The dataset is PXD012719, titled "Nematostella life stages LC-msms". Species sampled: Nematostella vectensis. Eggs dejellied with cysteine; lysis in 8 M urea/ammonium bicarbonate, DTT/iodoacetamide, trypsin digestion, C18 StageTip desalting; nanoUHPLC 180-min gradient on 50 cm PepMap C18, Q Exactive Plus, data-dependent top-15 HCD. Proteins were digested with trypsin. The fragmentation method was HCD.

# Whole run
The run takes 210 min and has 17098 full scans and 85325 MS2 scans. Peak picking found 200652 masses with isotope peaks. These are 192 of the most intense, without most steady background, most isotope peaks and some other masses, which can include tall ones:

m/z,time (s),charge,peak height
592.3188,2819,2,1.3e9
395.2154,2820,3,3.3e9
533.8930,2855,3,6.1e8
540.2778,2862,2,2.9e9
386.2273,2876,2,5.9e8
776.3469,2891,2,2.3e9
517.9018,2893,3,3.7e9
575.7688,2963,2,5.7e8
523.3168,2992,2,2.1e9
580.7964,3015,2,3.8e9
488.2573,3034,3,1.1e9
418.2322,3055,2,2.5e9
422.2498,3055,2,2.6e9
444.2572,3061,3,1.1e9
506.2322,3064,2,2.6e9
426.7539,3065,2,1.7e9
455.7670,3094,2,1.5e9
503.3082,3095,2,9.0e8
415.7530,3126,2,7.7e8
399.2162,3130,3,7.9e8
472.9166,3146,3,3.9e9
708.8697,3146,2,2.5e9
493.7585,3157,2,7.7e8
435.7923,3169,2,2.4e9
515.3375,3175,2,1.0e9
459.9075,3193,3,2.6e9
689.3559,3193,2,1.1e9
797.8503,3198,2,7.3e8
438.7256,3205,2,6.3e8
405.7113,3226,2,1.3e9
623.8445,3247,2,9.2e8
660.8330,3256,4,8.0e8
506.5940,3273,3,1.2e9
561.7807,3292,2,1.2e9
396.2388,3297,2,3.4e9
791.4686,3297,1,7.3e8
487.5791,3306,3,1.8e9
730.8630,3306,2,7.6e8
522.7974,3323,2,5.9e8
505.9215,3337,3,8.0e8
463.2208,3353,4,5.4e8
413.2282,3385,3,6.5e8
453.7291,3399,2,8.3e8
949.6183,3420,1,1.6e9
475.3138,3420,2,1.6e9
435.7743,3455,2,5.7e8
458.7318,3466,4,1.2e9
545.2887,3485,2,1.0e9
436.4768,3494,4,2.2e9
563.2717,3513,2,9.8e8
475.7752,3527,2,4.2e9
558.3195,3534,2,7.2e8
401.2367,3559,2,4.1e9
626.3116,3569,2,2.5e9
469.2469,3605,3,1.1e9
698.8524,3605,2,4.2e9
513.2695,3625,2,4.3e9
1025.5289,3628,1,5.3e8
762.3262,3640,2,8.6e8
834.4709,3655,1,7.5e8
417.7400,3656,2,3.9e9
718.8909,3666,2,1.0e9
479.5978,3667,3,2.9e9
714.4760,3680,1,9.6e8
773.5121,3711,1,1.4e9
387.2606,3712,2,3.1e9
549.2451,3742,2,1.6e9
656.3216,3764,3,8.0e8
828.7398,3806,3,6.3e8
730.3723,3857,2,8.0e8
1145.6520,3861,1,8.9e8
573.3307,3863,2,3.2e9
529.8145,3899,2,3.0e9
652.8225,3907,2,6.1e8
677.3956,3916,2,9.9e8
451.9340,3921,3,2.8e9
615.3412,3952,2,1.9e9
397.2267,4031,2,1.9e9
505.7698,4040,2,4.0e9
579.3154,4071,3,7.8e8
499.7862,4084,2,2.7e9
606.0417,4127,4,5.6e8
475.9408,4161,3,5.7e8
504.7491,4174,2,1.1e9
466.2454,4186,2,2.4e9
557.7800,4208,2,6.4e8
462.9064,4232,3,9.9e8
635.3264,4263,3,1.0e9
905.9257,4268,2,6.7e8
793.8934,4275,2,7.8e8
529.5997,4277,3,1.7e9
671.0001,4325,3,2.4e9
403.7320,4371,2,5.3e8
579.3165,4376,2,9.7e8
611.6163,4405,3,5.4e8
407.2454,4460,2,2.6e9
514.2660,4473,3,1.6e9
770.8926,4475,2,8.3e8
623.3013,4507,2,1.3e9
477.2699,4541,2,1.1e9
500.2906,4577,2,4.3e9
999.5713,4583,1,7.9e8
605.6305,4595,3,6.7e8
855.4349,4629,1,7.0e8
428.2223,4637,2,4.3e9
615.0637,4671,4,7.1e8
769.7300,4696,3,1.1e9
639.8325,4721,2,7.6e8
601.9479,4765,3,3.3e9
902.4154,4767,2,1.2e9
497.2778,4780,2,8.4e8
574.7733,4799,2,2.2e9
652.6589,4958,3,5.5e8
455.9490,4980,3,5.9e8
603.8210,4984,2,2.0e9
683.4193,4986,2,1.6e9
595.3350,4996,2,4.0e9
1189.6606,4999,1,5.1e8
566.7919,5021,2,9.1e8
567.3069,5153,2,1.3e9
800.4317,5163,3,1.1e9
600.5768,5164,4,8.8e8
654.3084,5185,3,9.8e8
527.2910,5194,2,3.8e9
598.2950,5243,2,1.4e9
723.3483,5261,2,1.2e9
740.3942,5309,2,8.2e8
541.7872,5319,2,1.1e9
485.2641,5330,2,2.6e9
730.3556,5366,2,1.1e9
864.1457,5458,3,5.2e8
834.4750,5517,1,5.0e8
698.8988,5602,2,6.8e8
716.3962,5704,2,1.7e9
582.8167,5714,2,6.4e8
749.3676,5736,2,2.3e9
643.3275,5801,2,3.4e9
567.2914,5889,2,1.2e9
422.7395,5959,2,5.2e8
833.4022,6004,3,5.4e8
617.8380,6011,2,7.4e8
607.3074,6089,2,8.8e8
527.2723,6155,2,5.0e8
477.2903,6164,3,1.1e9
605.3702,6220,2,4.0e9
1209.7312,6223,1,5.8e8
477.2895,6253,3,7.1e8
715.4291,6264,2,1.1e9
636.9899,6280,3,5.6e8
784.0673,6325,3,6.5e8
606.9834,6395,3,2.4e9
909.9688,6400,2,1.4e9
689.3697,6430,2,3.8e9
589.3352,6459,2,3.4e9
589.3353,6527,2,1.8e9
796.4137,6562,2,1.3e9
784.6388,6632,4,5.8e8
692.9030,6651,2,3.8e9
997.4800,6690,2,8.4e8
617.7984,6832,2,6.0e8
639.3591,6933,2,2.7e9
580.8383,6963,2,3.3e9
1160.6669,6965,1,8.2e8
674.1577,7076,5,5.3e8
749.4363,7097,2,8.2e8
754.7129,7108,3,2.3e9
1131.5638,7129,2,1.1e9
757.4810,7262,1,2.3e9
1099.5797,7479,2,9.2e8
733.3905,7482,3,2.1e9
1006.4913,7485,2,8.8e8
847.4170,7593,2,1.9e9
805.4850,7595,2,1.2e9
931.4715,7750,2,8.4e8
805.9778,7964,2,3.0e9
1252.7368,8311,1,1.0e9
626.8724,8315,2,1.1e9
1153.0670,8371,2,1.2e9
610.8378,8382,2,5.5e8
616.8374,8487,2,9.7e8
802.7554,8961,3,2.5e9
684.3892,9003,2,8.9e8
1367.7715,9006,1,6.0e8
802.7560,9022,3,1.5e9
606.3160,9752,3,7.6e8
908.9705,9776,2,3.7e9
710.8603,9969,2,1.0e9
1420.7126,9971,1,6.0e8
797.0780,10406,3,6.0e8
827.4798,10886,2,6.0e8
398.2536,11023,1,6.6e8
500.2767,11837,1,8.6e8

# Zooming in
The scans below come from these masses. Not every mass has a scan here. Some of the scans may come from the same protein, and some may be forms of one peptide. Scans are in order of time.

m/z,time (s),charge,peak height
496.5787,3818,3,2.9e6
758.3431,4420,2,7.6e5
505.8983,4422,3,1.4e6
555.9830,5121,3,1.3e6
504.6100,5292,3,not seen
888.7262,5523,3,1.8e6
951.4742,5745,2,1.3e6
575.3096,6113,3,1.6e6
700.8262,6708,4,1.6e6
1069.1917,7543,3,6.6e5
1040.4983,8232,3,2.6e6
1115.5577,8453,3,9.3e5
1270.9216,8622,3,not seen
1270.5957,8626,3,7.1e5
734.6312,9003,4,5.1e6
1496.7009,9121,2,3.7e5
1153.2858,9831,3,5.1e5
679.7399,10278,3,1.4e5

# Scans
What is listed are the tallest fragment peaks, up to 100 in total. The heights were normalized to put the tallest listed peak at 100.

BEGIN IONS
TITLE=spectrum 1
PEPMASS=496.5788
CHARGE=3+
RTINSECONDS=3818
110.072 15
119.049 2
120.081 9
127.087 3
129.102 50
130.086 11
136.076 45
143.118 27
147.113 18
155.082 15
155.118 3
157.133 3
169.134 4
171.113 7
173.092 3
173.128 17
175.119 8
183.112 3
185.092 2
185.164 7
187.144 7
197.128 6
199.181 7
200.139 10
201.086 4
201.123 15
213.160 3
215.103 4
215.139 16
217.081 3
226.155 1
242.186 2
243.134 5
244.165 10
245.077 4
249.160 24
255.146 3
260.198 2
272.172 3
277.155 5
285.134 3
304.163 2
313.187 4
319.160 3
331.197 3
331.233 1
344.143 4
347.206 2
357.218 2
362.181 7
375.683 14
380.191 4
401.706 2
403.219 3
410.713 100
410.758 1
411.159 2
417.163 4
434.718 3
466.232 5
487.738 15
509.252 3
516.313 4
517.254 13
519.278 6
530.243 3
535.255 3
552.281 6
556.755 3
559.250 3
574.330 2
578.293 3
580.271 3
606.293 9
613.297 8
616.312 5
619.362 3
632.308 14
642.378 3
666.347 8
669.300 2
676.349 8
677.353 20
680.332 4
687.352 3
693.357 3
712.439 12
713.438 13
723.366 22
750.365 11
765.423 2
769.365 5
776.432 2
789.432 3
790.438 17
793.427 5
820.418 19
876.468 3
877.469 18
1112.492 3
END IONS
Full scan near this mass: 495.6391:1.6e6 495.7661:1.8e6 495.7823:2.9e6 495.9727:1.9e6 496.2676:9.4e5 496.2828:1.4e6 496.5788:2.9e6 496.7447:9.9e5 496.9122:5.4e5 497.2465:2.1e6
Shortlist:
#1 YLVDEVHPEMQK, high
Fragment ions: 110.072 -> Imm-H; 129.102 -> y1-H2O; 130.086 -> y1-NH3; 136.076 -> Imm-Y; 147.113 -> y1; 249.160 -> a2; 277.155 -> b2; 344.143 -> internal VDE; 434.718 -> y7²⁺; 535.255 -> y4; 556.755 -> y9²⁺; 606.293 -> y10²⁺; 632.308 -> y5; 769.365 -> y6; 1112.492 -> y9

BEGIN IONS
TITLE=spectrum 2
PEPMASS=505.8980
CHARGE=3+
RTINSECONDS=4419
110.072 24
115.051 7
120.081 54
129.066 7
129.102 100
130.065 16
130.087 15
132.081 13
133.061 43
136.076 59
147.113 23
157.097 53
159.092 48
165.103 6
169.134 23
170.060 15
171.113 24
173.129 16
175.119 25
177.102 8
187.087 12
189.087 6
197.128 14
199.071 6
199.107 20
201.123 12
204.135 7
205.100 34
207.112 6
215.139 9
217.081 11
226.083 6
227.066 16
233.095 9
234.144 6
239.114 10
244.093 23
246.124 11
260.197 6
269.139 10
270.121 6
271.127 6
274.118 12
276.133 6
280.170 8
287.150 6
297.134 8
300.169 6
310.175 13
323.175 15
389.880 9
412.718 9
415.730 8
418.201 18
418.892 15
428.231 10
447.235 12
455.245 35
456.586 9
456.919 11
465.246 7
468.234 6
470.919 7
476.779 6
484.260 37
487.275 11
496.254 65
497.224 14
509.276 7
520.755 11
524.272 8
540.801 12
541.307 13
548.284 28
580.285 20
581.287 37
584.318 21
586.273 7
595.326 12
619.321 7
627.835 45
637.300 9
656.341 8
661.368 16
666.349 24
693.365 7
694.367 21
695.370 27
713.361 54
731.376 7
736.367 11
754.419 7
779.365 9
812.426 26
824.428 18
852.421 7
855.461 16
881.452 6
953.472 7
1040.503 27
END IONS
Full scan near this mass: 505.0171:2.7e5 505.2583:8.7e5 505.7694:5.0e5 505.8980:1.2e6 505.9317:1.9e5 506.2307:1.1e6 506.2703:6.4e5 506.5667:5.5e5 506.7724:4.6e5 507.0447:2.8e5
Shortlist:
#1 DQTMSEYLTHYK, high
Fragment ions: 110.072 -> Imm-H; 129.102 -> y1-H2O; 130.087 -> y1-NH3; 136.076 -> Imm-Y; 147.113 -> y1; 226.083 -> b2-H2O; 227.066 -> b2-NH3; 244.093 -> b2; 310.175 -> y2; 412.718 -> y6²⁺; 447.235 -> y3; 468.234 -> y7-H2O²⁺; 520.755 -> y8²⁺; 548.284 -> y4; 586.273 -> y9²⁺; 661.368 -> y5; 824.428 -> y6; 953.472 -> y7; 1040.503 -> y8

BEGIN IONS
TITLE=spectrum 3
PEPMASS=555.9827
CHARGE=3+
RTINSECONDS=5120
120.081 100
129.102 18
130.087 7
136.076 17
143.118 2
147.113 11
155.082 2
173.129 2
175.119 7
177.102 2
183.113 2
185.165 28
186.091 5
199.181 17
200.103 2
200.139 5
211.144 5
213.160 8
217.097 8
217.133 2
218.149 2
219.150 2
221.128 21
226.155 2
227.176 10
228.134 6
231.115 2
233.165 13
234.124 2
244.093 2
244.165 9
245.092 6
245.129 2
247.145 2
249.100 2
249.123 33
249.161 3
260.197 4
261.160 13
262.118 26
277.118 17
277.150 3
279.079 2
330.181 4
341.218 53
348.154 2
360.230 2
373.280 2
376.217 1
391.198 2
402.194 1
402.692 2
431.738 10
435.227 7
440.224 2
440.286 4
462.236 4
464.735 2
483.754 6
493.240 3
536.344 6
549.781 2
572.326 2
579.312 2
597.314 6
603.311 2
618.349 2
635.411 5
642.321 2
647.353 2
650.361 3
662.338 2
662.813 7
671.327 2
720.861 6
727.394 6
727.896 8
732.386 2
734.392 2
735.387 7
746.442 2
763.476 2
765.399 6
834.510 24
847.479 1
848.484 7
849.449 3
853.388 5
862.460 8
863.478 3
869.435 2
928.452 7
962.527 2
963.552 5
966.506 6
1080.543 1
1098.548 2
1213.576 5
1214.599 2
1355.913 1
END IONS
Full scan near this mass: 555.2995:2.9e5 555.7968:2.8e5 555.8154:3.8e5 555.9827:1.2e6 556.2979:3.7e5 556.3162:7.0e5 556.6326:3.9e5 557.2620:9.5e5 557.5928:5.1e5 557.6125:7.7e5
Shortlist:
#1 LVFLINPHGIQSEAK, high
Fragment ions: 120.081 -> Imm-F; 129.102 -> y1-H2O; 130.087 -> y1-NH3; 147.113 -> y1; 185.165 -> a2; 200.139 -> y2-H2O; 213.160 -> b2; 218.149 -> y2; 341.218 -> internal LIN; 360.230 -> b3; 435.227 -> y8²⁺; 483.754 -> y9²⁺; 597.314 -> y11²⁺; 727.394 -> y13²⁺; 727.896 -> y13²⁺+i; 732.386 -> y7; 966.506 -> y9; 1080.543 -> y10
Apparently also in the isolation window: FEAQVYILK, charge 2, m/z 555.81; its peaks: 260.197 -> y2; 277.118 -> b2; 348.154 -> b3; 373.280 -> y3; 536.344 -> y4; 635.411 -> y5; 763.476 -> y6; 834.510 -> y7; 963.552 -> y8

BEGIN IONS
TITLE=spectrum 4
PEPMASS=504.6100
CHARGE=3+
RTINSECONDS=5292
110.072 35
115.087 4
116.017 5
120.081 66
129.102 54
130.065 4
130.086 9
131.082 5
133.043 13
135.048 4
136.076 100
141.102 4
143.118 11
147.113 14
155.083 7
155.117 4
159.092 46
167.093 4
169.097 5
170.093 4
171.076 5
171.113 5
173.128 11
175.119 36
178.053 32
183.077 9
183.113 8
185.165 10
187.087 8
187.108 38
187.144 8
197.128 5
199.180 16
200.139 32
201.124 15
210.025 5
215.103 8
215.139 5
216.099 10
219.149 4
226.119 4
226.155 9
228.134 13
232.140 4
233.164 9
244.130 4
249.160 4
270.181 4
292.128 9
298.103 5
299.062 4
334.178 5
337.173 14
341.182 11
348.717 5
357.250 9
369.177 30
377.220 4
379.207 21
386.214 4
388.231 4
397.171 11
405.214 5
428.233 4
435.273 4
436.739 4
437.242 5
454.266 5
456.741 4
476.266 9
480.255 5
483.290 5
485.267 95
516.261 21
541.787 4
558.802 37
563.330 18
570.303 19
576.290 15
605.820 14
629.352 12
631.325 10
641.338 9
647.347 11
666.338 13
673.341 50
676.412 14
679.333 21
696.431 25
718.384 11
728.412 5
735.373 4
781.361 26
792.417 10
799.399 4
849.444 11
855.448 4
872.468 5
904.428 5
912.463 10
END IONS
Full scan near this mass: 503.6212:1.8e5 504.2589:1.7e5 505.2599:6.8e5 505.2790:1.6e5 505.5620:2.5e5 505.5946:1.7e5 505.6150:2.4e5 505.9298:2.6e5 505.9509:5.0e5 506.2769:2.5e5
Shortlist:
#1 ALHLQLYPGWSAR, medium
Fragment ions: 110.072 -> Imm-H; 136.076 -> Imm-Y; 159.092 -> Imm-W; 175.119 -> y1; 337.173 -> y6²⁺; 379.207 -> internal HLQ; 405.214 -> internal QLY; 435.273 -> b4; 563.330 -> b5; 576.290 -> y5; 673.341 -> y6; 676.412 -> b6

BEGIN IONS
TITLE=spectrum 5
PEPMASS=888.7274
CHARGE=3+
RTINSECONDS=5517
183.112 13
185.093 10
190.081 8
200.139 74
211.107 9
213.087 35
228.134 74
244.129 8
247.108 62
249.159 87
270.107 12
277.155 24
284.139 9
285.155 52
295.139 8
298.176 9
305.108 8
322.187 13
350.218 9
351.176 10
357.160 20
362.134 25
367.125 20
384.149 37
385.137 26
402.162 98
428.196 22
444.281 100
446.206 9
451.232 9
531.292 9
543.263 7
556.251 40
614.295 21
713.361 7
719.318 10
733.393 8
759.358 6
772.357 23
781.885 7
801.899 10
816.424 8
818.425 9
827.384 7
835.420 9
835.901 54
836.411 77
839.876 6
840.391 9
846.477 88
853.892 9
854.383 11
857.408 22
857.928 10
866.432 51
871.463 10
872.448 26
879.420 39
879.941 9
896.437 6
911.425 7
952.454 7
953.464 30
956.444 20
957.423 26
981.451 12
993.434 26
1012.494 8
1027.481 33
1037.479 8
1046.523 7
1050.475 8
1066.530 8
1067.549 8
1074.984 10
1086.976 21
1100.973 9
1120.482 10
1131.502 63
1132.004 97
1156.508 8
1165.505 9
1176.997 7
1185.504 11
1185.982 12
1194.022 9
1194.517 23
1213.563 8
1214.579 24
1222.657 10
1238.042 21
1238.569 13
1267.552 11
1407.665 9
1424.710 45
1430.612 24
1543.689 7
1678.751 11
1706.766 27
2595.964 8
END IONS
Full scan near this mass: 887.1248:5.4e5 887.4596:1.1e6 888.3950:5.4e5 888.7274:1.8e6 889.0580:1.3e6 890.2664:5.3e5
Shortlist:
#1 YLWTC[+57.0215]TRPC[+57.0215]PAHYPWTGNPDGN at M+1, fairly high
Fragment ions: 190.081 -> y2; 249.159 -> a2; 270.107 -> internal PDG; 277.155 -> b2; 305.108 -> y3; 384.149 -> y4-H2O; 385.137 -> y4-NH3; 402.162 -> y4; 556.251 -> internal PWTGN; 772.357 -> b12²⁺; 853.892 -> b13²⁺; 957.423 -> y9; 981.451 -> b7; 1037.479 -> b16-NH3²⁺; 1100.973 -> y19²⁺; 1120.482 -> y10; 1131.502 -> b18²⁺; 1132.004 -> b18²⁺+i; 1185.504 -> y20-NH3²⁺; 1194.022 -> y20²⁺; 1194.517 -> y20²⁺+i; 1238.569 -> b9; 1543.689 -> b12; 1706.766 -> b13

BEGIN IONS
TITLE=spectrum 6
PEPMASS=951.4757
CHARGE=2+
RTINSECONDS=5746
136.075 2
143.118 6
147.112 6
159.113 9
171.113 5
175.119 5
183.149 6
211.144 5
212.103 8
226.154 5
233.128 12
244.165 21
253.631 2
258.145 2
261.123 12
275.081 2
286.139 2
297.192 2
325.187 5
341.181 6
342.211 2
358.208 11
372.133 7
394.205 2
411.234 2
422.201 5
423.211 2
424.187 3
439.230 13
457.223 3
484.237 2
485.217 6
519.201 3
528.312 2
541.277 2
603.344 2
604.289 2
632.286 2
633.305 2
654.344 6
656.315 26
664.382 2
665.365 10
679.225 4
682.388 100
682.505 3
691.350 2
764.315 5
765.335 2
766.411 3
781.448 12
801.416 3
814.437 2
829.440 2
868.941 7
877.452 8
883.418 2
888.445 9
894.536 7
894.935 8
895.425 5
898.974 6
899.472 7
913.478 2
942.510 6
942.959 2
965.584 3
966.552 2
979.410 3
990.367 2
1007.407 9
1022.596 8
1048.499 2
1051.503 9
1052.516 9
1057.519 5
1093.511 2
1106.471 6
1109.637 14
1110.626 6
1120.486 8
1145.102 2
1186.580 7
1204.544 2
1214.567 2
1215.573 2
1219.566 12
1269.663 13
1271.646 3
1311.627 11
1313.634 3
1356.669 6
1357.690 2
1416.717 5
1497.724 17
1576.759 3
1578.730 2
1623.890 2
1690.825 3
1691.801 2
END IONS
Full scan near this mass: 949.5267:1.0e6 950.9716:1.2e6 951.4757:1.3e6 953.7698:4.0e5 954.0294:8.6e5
Shortlist:
#1 LPNC[+57.0215]FC[+57.0215]SGALVPGGLNPK at M+1, high
Fragment ions: 143.118 -> internal GL-CO; 147.112 -> y1; 171.113 -> internal GL; 183.149 -> a2; 211.144 -> b2; 212.103 -> internal PN; 226.154 -> y2-H2O; 244.165 -> y2; 275.081 -> internal NC[+57.0215]; 297.192 -> a3; 325.187 -> b3; 341.181 -> y3-NH3; 358.208 -> y3; 372.133 -> internal PNC[+57.0215]; 439.230 -> internal PGGLN; 457.223 -> a4; 485.217 -> b4; 519.201 -> internal PNC[+57.0215]F; 528.312 -> y5; 604.289 -> a5; 632.286 -> b5; 665.365 -> y7-NH3; 682.388 -> y7; 781.448 -> y8; 894.536 -> y9; 965.584 -> y10; 979.410 -> a9; 1007.407 -> b9; 1022.596 -> y11; 1109.637 -> y12; 1120.486 -> b10; 1219.566 -> b11; 1269.663 -> y13; 1416.717 -> y14; 1576.759 -> y15

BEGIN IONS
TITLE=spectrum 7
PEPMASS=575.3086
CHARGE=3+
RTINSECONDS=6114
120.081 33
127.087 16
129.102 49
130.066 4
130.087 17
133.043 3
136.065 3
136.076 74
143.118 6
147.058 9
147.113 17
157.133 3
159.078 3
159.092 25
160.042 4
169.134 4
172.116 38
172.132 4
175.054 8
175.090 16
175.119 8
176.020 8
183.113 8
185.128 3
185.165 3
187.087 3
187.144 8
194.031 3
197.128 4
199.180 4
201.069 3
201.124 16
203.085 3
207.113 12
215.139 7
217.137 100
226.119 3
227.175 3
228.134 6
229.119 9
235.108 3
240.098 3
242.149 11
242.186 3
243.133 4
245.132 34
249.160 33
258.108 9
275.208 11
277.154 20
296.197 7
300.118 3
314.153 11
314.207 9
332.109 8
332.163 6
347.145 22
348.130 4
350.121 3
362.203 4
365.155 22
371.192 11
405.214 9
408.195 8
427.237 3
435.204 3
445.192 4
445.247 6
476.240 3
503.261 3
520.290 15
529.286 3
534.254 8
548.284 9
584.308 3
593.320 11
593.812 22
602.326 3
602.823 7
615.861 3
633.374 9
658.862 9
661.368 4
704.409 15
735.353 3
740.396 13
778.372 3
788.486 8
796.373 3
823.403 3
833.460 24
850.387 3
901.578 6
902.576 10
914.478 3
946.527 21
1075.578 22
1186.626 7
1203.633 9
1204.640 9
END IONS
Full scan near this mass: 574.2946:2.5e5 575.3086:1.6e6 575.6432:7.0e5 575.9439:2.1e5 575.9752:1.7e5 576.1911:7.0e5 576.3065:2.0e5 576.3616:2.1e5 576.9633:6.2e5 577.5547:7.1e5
Shortlist:
#1 MLYLQEIEALNMKK, high
Fragment ions: 129.102 -> y1-H2O; 130.087 -> y1-NH3; 136.076 -> Imm-Y; 147.113 -> y1; 157.133 -> internal AL-CO; 185.128 -> internal AL; 215.139 -> internal EI-CO; 217.137 -> a2; 228.134 -> internal LN; 240.098 -> internal QE-H2O; 242.149 -> internal LQ; 243.133 -> internal EI; 245.132 -> b2; 249.160 -> internal LY-CO; 258.108 -> internal QE; 275.208 -> y2; 277.154 -> internal LY; 371.192 -> internal LQE; 405.214 -> internal YLQ; 408.195 -> b3; 503.261 -> b4-H2O; 520.290 -> y4; 529.286 -> y9-H2O²⁺; 534.254 -> internal YLQE; 593.320 -> y10-H2O²⁺; 593.812 -> y10-NH3²⁺; 602.326 -> y10²⁺; 633.374 -> y5; 658.862 -> y11²⁺; 704.409 -> y6; 740.396 -> y12²⁺; 778.372 -> b6; 833.460 -> y7; 946.527 -> y8; 1075.578 -> y9; 1186.626 -> b10-H2O; 1203.633 -> y10; 1204.640 -> b10

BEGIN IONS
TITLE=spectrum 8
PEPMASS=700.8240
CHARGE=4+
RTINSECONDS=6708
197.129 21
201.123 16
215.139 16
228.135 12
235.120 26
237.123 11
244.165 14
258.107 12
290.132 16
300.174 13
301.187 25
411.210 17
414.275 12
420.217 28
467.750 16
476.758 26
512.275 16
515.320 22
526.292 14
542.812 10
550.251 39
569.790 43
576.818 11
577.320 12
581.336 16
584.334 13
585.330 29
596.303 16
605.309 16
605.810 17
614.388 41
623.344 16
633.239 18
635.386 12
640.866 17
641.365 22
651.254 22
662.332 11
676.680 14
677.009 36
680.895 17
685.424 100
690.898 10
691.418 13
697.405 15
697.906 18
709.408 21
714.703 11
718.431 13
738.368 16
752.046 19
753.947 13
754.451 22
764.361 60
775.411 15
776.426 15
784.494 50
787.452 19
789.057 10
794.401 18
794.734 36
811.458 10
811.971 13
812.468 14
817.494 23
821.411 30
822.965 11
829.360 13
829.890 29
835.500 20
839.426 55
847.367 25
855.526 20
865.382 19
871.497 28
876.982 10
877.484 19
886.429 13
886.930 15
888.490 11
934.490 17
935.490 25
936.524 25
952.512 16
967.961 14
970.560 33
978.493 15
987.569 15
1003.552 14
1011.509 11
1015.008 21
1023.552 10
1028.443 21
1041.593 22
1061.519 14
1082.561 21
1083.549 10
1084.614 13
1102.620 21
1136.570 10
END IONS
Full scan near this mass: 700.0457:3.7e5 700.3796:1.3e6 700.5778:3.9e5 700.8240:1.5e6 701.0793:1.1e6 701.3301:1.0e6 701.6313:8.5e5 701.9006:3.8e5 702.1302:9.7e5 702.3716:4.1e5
Shortlist:
#1 HPWDDITYIMPDHLQHLHPASFE at M+1, fairly high
Fragment ions: 235.120 -> b2; 550.251 -> y5; 633.239 -> b5-H2O; 651.254 -> b5; 764.361 -> y13²⁺; 829.890 -> y14²⁺; 847.367 -> b7-H2O; 865.382 -> b7; 886.429 -> y15²⁺; 886.930 -> y15²⁺+i; 967.961 -> y16²⁺; 1028.443 -> b8

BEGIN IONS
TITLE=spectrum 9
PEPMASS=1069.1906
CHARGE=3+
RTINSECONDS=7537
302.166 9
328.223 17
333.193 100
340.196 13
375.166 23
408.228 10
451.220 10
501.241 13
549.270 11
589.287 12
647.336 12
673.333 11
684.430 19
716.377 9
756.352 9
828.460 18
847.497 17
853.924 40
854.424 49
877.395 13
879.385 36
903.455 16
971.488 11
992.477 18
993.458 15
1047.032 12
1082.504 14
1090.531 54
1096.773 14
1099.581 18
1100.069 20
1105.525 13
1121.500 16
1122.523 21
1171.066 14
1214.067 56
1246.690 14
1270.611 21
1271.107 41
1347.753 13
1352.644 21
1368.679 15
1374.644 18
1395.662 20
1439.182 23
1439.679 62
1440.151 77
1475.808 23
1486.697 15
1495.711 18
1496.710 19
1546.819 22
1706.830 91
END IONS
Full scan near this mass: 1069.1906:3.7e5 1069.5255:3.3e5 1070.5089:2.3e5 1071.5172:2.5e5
Shortlist:
#1 TLLSSYLSC[+57.0215]PNYVPNKFVEITNDTDWK at M+1, high
Fragment ions: 328.223 -> b3; 333.193 -> y2; 340.196 -> internal PNK; 375.166 -> internal PNY; 451.220 -> internal LSSY; 549.270 -> y4; 647.336 -> b6-H2O; 853.924 -> y14²⁺; 854.424 -> y14²⁺+i; 879.385 -> y7; 903.455 -> y15²⁺; 992.477 -> y8; 1090.531 -> y18²⁺; 1121.500 -> y9; 1214.067 -> y20²⁺; 1270.611 -> y21²⁺; 1271.107 -> y21²⁺+i; 1395.662 -> y23²⁺; 1439.182 -> y24²⁺; 1439.679 -> y24²⁺+i; 1486.697 -> y25-H2O²⁺; 1495.711 -> y25²⁺; 1706.830 -> y14

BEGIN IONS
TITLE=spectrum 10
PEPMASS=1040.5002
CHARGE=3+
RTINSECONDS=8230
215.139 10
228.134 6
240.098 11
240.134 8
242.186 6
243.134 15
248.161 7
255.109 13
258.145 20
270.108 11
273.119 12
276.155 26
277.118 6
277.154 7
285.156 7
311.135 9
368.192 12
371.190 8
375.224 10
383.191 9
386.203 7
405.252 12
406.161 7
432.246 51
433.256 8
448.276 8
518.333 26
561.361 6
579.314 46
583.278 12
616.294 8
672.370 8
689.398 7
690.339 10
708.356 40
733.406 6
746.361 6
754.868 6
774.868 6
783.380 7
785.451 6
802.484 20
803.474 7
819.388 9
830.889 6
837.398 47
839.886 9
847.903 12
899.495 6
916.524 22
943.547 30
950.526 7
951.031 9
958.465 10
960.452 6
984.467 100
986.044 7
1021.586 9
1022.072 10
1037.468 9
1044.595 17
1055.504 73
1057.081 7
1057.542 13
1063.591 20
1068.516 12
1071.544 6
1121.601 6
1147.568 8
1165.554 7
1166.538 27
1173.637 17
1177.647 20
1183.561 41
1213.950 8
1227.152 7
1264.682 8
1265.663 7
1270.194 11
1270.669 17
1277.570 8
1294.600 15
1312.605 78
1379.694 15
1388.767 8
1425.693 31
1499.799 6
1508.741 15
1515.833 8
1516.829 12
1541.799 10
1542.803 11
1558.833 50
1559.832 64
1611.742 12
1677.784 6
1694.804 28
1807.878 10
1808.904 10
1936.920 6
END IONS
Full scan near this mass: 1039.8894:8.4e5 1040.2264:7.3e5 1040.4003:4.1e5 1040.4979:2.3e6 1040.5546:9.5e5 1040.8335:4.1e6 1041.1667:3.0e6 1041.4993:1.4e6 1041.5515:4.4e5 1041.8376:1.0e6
Shortlist:
#1 KLYIGNLNFNSDEGEIEQAFEEFGVEK, high
Fragment ions: 215.139 -> internal EI-CO; 228.134 -> internal NL; 242.186 -> b2; 243.134 -> internal EI; 258.145 -> y2-H2O; 276.155 -> y2; 277.118 -> internal FE; 277.154 -> internal LY; 285.156 -> internal IGN; 371.190 -> internal IEQ; 375.224 -> y3; 405.252 -> b3; 406.161 -> internal FEE; 432.246 -> y4; 518.333 -> b4; 579.314 -> y5; 583.278 -> y10-H2O²⁺; 672.370 -> b6-NH3; 689.398 -> b6; 708.356 -> y6; 746.361 -> b13-NH3²⁺; 754.868 -> b13²⁺; 774.868 -> b14-NH3²⁺; 783.380 -> b14²⁺; 785.451 -> b7-NH3; 802.484 -> b7; 819.388 -> y7-H2O; 837.398 -> y7; 847.903 -> b15²⁺; 899.495 -> b8-NH3; 916.524 -> b8; 960.452 -> b17-NH3²⁺; 984.467 -> y8; 1055.504 -> y9; 1063.591 -> b9; 1068.516 -> b19²⁺; 1165.554 -> y10-H2O; 1166.538 -> y10-NH3; 1183.561 -> y10; 1294.600 -> y11-H2O; 1312.605 -> y11; 1379.694 -> b12; 1425.693 -> y12; 1508.741 -> b13; 1611.742 -> y14; 1677.784 -> b15-NH3; 1694.804 -> b15; 1807.878 -> b16; 1936.920 -> b17

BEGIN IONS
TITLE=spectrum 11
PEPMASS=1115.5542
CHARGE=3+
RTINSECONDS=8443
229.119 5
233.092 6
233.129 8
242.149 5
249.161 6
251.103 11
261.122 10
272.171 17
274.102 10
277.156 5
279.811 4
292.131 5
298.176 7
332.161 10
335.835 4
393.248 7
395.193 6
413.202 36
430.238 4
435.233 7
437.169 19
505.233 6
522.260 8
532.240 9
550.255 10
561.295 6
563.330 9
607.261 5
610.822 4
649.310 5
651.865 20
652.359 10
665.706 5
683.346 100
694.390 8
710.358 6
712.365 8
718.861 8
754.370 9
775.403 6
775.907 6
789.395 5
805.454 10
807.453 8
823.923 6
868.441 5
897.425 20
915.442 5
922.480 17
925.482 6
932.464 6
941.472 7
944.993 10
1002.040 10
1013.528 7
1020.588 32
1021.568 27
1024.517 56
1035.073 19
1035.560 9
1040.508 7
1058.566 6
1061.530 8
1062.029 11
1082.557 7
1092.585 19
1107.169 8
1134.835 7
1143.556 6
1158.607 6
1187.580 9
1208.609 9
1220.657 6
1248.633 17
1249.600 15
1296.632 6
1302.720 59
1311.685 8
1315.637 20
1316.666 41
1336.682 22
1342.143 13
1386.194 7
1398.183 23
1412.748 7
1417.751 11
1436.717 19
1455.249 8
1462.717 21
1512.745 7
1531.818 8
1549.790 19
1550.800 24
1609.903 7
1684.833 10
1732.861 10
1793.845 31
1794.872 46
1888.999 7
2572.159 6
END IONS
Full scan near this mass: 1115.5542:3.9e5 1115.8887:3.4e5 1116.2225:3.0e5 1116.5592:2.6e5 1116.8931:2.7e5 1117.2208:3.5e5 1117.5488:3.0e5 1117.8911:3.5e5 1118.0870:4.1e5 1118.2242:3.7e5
Shortlist:
#1 YSADLYTDDADLLGVSDIDPLAVDMIKYPR, fairly high
Fragment ions: 233.092 -> b2-H2O; 251.103 -> b2; 272.171 -> y2; 274.102 -> internal SAD; 435.233 -> y3; 437.169 -> b4; 532.240 -> b5-H2O; 550.255 -> b5; 563.330 -> y4; 651.865 -> y11²⁺; 807.453 -> y6; 922.480 -> y7; 944.993 -> y17²⁺; 1092.585 -> y9; 1208.609 -> y22²⁺; 1302.720 -> y11; 1316.666 -> y24²⁺; 1398.183 -> y25²⁺; 1417.751 -> y12; 1888.999 -> y17

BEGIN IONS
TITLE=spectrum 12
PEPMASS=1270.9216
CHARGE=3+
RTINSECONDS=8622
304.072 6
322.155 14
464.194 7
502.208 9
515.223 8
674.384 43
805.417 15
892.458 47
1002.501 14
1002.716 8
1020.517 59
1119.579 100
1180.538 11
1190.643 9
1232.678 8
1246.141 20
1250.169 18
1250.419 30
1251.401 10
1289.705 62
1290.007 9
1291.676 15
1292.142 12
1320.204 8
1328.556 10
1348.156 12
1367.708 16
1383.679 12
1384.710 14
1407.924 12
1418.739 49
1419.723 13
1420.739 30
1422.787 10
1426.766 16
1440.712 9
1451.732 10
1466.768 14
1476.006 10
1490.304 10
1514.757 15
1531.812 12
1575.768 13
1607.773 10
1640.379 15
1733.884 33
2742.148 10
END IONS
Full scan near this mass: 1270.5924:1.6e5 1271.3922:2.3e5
Shortlist:
#1 ESSKPEGGEAMETDQANQSVSDLEGIVQSMGSEILR at M+2, medium
#2 ESSKPEGGEAMETDQAN[+0.9840]QSVSDLEGIVQSMGSEILR at M+1, very low
Fragment ions (top candidate): 674.384 -> y6; 805.417 -> y7; 892.458 -> y8; 1002.501 -> y9-H2O; 1020.517 -> y9; 1119.579 -> y10; 1232.678 -> y11; 1289.705 -> y12; 1418.739 -> y13; 1531.812 -> y14; 1733.884 -> y16

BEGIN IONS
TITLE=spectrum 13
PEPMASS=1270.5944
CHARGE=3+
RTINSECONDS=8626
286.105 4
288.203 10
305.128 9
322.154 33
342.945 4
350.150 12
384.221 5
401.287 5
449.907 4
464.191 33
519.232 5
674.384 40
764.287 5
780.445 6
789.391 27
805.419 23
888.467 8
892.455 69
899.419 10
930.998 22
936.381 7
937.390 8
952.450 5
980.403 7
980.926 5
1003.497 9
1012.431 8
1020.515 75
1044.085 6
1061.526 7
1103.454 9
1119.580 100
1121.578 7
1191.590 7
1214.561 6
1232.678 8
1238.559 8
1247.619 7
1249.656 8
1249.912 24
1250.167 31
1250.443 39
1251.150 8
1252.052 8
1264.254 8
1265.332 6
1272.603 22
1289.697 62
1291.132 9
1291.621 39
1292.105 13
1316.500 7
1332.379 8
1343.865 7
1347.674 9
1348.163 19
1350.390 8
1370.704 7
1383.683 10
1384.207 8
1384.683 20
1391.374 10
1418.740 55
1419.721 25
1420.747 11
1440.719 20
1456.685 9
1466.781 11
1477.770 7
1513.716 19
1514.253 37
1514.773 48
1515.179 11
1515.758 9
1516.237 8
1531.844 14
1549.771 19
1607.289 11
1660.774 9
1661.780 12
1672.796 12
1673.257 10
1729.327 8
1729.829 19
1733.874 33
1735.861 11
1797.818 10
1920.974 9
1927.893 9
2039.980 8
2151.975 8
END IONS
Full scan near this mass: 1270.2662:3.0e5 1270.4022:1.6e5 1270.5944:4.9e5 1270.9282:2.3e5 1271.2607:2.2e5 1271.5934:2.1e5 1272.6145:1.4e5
Shortlist:
#1 ESSKPEGGEAMETDQANQSVSDLEGIVQSMGSEILR at M+1, medium
Fragment ions: 286.105 -> b3-H2O; 288.203 -> y2; 401.287 -> y3; 674.384 -> y6; 805.419 -> y7; 892.455 -> y8; 936.381 -> b18-H2O²⁺; 980.403 -> b19-NH3²⁺; 1003.497 -> y9-NH3; 1020.515 -> y9; 1103.454 -> b11; 1119.580 -> y10; 1232.678 -> y11; 1264.254 -> prec-H2O³⁺; 1289.697 -> y12; 1418.740 -> y13; 1514.773 -> y14-NH3; 1733.874 -> y16

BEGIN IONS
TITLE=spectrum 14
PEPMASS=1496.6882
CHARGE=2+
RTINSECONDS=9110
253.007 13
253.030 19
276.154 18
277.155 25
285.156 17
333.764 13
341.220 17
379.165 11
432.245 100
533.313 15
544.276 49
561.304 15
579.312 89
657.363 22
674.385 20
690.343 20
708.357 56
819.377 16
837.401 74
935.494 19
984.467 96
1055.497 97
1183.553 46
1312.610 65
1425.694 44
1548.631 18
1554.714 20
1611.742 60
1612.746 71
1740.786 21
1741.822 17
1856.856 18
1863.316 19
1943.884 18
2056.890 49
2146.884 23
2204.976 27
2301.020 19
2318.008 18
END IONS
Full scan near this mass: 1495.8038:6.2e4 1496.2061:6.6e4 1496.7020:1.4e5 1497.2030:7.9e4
Shortlist:
#1 LYIGNLNFNSDEGEIEQAFEEFGVEK at M+1, medium
#2 LYIGNLNFN[+0.9840]SDEGEIEQAFEEFGVEK, very low
Fragment ions (top candidate): 276.154 -> y2; 277.155 -> b2; 285.156 -> internal IGN; 432.245 -> y4; 544.276 -> b5-NH3; 561.304 -> b5; 579.312 -> y5; 657.363 -> b6-NH3; 674.385 -> b6; 690.343 -> y6-H2O; 708.357 -> y6; 819.377 -> y7-H2O; 837.401 -> y7; 935.494 -> b8; 984.467 -> y8; 1055.497 -> y9; 1183.553 -> y10; 1312.610 -> y11; 1425.694 -> y12; 1554.714 -> y13; 1611.742 -> y14; 1612.746 -> y14+i; 1740.786 -> y15; 2056.890 -> y18; 2301.020 -> y20-NH3; 2318.008 -> y20

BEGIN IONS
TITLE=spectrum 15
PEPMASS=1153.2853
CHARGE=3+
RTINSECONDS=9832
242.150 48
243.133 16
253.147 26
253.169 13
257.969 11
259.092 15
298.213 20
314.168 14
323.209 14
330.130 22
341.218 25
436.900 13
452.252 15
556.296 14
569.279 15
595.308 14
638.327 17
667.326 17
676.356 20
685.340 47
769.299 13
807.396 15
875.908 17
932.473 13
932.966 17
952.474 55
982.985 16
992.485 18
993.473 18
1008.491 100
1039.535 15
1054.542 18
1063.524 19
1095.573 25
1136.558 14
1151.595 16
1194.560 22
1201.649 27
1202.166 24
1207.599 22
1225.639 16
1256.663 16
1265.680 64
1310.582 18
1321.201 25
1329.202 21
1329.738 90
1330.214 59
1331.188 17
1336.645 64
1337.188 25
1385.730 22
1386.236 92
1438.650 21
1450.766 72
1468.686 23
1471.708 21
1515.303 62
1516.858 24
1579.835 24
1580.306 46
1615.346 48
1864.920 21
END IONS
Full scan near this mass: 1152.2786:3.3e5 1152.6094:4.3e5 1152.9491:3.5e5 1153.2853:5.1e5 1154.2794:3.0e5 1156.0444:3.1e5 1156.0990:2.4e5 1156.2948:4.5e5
Shortlist:
#1 LLAEEELQQVILLVIANKQ[+0.9840]DMANAMTASEIR at M+2, very low
#2 LLAEEELQQVILLVIAN[+0.9840]KQDMANAMTASEIR at M+2, very low
#3 LLAEEELQQVILLVIANKQDMANAMTASEIR at M+3, very low
Fragment ions (top candidate): 242.150 -> internal LQ; 243.133 -> internal EL; 259.092 -> internal EE; 298.213 -> b3; 330.130 -> internal AEE; 341.218 -> internal QVI; 556.296 -> b5; 667.326 -> b6-H2O; 676.356 -> y6; 685.340 -> b6; 807.396 -> y7; 932.966 -> y17²⁺; 992.485 -> y9; 1054.542 -> b9; 1063.524 -> y10; 1095.573 -> y20²⁺; 1194.560 -> y11; 1201.649 -> y22²⁺; 1256.663 -> y23-H2O²⁺; 1265.680 -> y23²⁺; 1321.201 -> y24-NH3²⁺; 1386.236 -> y25²⁺; 1438.650 -> y13; 1450.766 -> y26²⁺; 1515.303 -> y27²⁺; 1579.835 -> y28²⁺; 1615.346 -> y29²⁺; 1864.920 -> y17

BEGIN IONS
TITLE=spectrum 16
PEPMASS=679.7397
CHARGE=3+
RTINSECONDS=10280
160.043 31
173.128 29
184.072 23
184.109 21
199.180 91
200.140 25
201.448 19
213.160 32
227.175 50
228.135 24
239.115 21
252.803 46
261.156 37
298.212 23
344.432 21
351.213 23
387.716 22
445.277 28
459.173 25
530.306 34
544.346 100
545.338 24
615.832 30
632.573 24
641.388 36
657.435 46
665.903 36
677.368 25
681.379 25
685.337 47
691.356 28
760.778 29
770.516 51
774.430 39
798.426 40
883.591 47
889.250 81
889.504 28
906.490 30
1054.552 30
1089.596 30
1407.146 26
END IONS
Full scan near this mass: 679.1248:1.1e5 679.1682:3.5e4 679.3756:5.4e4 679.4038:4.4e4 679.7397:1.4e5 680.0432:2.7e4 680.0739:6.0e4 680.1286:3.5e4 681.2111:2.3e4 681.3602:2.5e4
Shortlist:
#1 LLAEEELQQVILLVIANK at M+1, high
Fragment ions: 199.180 -> a2; 227.175 -> b2; 261.156 -> y2; 298.212 -> b3; 445.277 -> y4; 459.173 -> internal AEEE; 544.346 -> y5; 657.435 -> y6; 685.337 -> b6; 770.516 -> y7; 798.426 -> b7; 883.591 -> y8; 1054.552 -> b9

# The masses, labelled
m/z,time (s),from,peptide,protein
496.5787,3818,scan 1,YLVDEVHPEMQK,JmjC domain-containing protein (A7S1Y1)
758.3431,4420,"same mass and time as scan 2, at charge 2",DQTMSEYLTHYK,JmjC domain-containing protein (A7S1Y1)
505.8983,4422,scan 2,DQTMSEYLTHYK,JmjC domain-containing protein (A7S1Y1)
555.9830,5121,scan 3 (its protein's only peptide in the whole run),LVFLINPHGIQSEAK,Methyltransferase domain-containing protein (A7RJC9) (rests on one peptide)
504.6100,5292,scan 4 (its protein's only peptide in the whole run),ALHLQLYPGWSAR (uncertain),"Tcf-lef (Q19QV6), if the peptide is right (rests on one peptide)"
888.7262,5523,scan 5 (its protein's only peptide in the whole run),YLWTC[+57.0215]TRPC[+57.0215]PAHYPWTGNPDGN at M+1,NodB homology domain-containing protein (A7T0W4) (rests on one peptide)
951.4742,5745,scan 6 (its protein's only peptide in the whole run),LPNC[+57.0215]FC[+57.0215]SGALVPGGLNPK at M+1,NodB homology domain-containing protein (A7T0W4) (rests on one peptide)
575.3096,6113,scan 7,MLYLQEIEALNMKK,UCH37-like C-terminal domain-containing protein (A7SEQ2)
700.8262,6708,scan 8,HPWDDITYIMPDHLQHLHPASFE at M+1,ATP-citrate synthase (A7SFA3)
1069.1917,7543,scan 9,TLLSSYLSC[+57.0215]PNYVPNKFVEITNDTDWK at M+1,ATP-citrate synthase (A7SFA3)
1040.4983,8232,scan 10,KLYIGNLNFNSDEGEIEQAFEEFGVEK,RRM domain-containing protein (A7SV94)
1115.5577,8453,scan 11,YSADLYTDDADLLGVSDIDPLAVDMIKYPR,JmjC domain-containing protein (A7S1Y1)
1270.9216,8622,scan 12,ESSKPEGGEAMETDQANQSVSDLEGIVQSMGSEILR at M+2 (uncertain),UCH37-like C-terminal domain-containing protein (A7SEQ2)
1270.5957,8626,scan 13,ESSKPEGGEAMETDQANQSVSDLEGIVQSMGSEILR at M+1 (uncertain),"UCH37-like C-terminal domain-containing protein (A7SEQ2), if the peptide is right"
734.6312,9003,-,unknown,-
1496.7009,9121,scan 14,LYIGNLNFNSDEGEIEQAFEEFGVEK at M+1 (uncertain),RRM domain-containing protein (A7SV94)
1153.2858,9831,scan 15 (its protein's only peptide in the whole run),LLAEEELQQVILLVIANKQ[+0.9840]DMANAMTASEIR at M+2 (uncertain),Uncharacterized protein (A7RJK4) (rests on one peptide)
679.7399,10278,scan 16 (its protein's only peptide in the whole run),LLAEEELQQVILLVIANK at M+1,Uncharacterized protein (A7RJK4) (rests on one peptide)

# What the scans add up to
- Scans 1, 2 and 11: 3 peptides of JmjC domain-containing protein (NEMVEDRAFT_v1g242274, A7S1Y1). These scans cover residues 153-164, 168-179 and 237-266 of its 513 residues.
- Scans 5 and 6: 2 peptides of NodB homology domain-containing protein (NEMVEDRAFT_v1g140878, A7T0W4). These scans cover residues 11-28 and 334-355 of its 355 residues.
- Scans 7 and 12: 2 peptides of UCH37-like C-terminal domain-containing protein (NEMVEDRAFT_v1g244748, A7SEQ2). These scans cover residues 22-35 and 47-82 of its 145 residues. Scan 13 may belong here too.
- Scans 8 and 9: 2 peptides of ATP-citrate synthase (NEMVEDRAFT_v1g211386, A7SFA3). These scans cover residues 13-39 and 1067-1089 of its 1089 residues.
- Scans 10 and 14: 2 peptides of RRM domain-containing protein (NEMVEDRAFT_v1g133819, A7SV94). These scans cover residues 10-36 of its 81 residues.
- Scans 15 and 16: 2 peptides of Uncharacterized protein (NEMVEDRAFT_v1g178803, A7RJK4). These scans cover residues 110-140 of its 185 residues.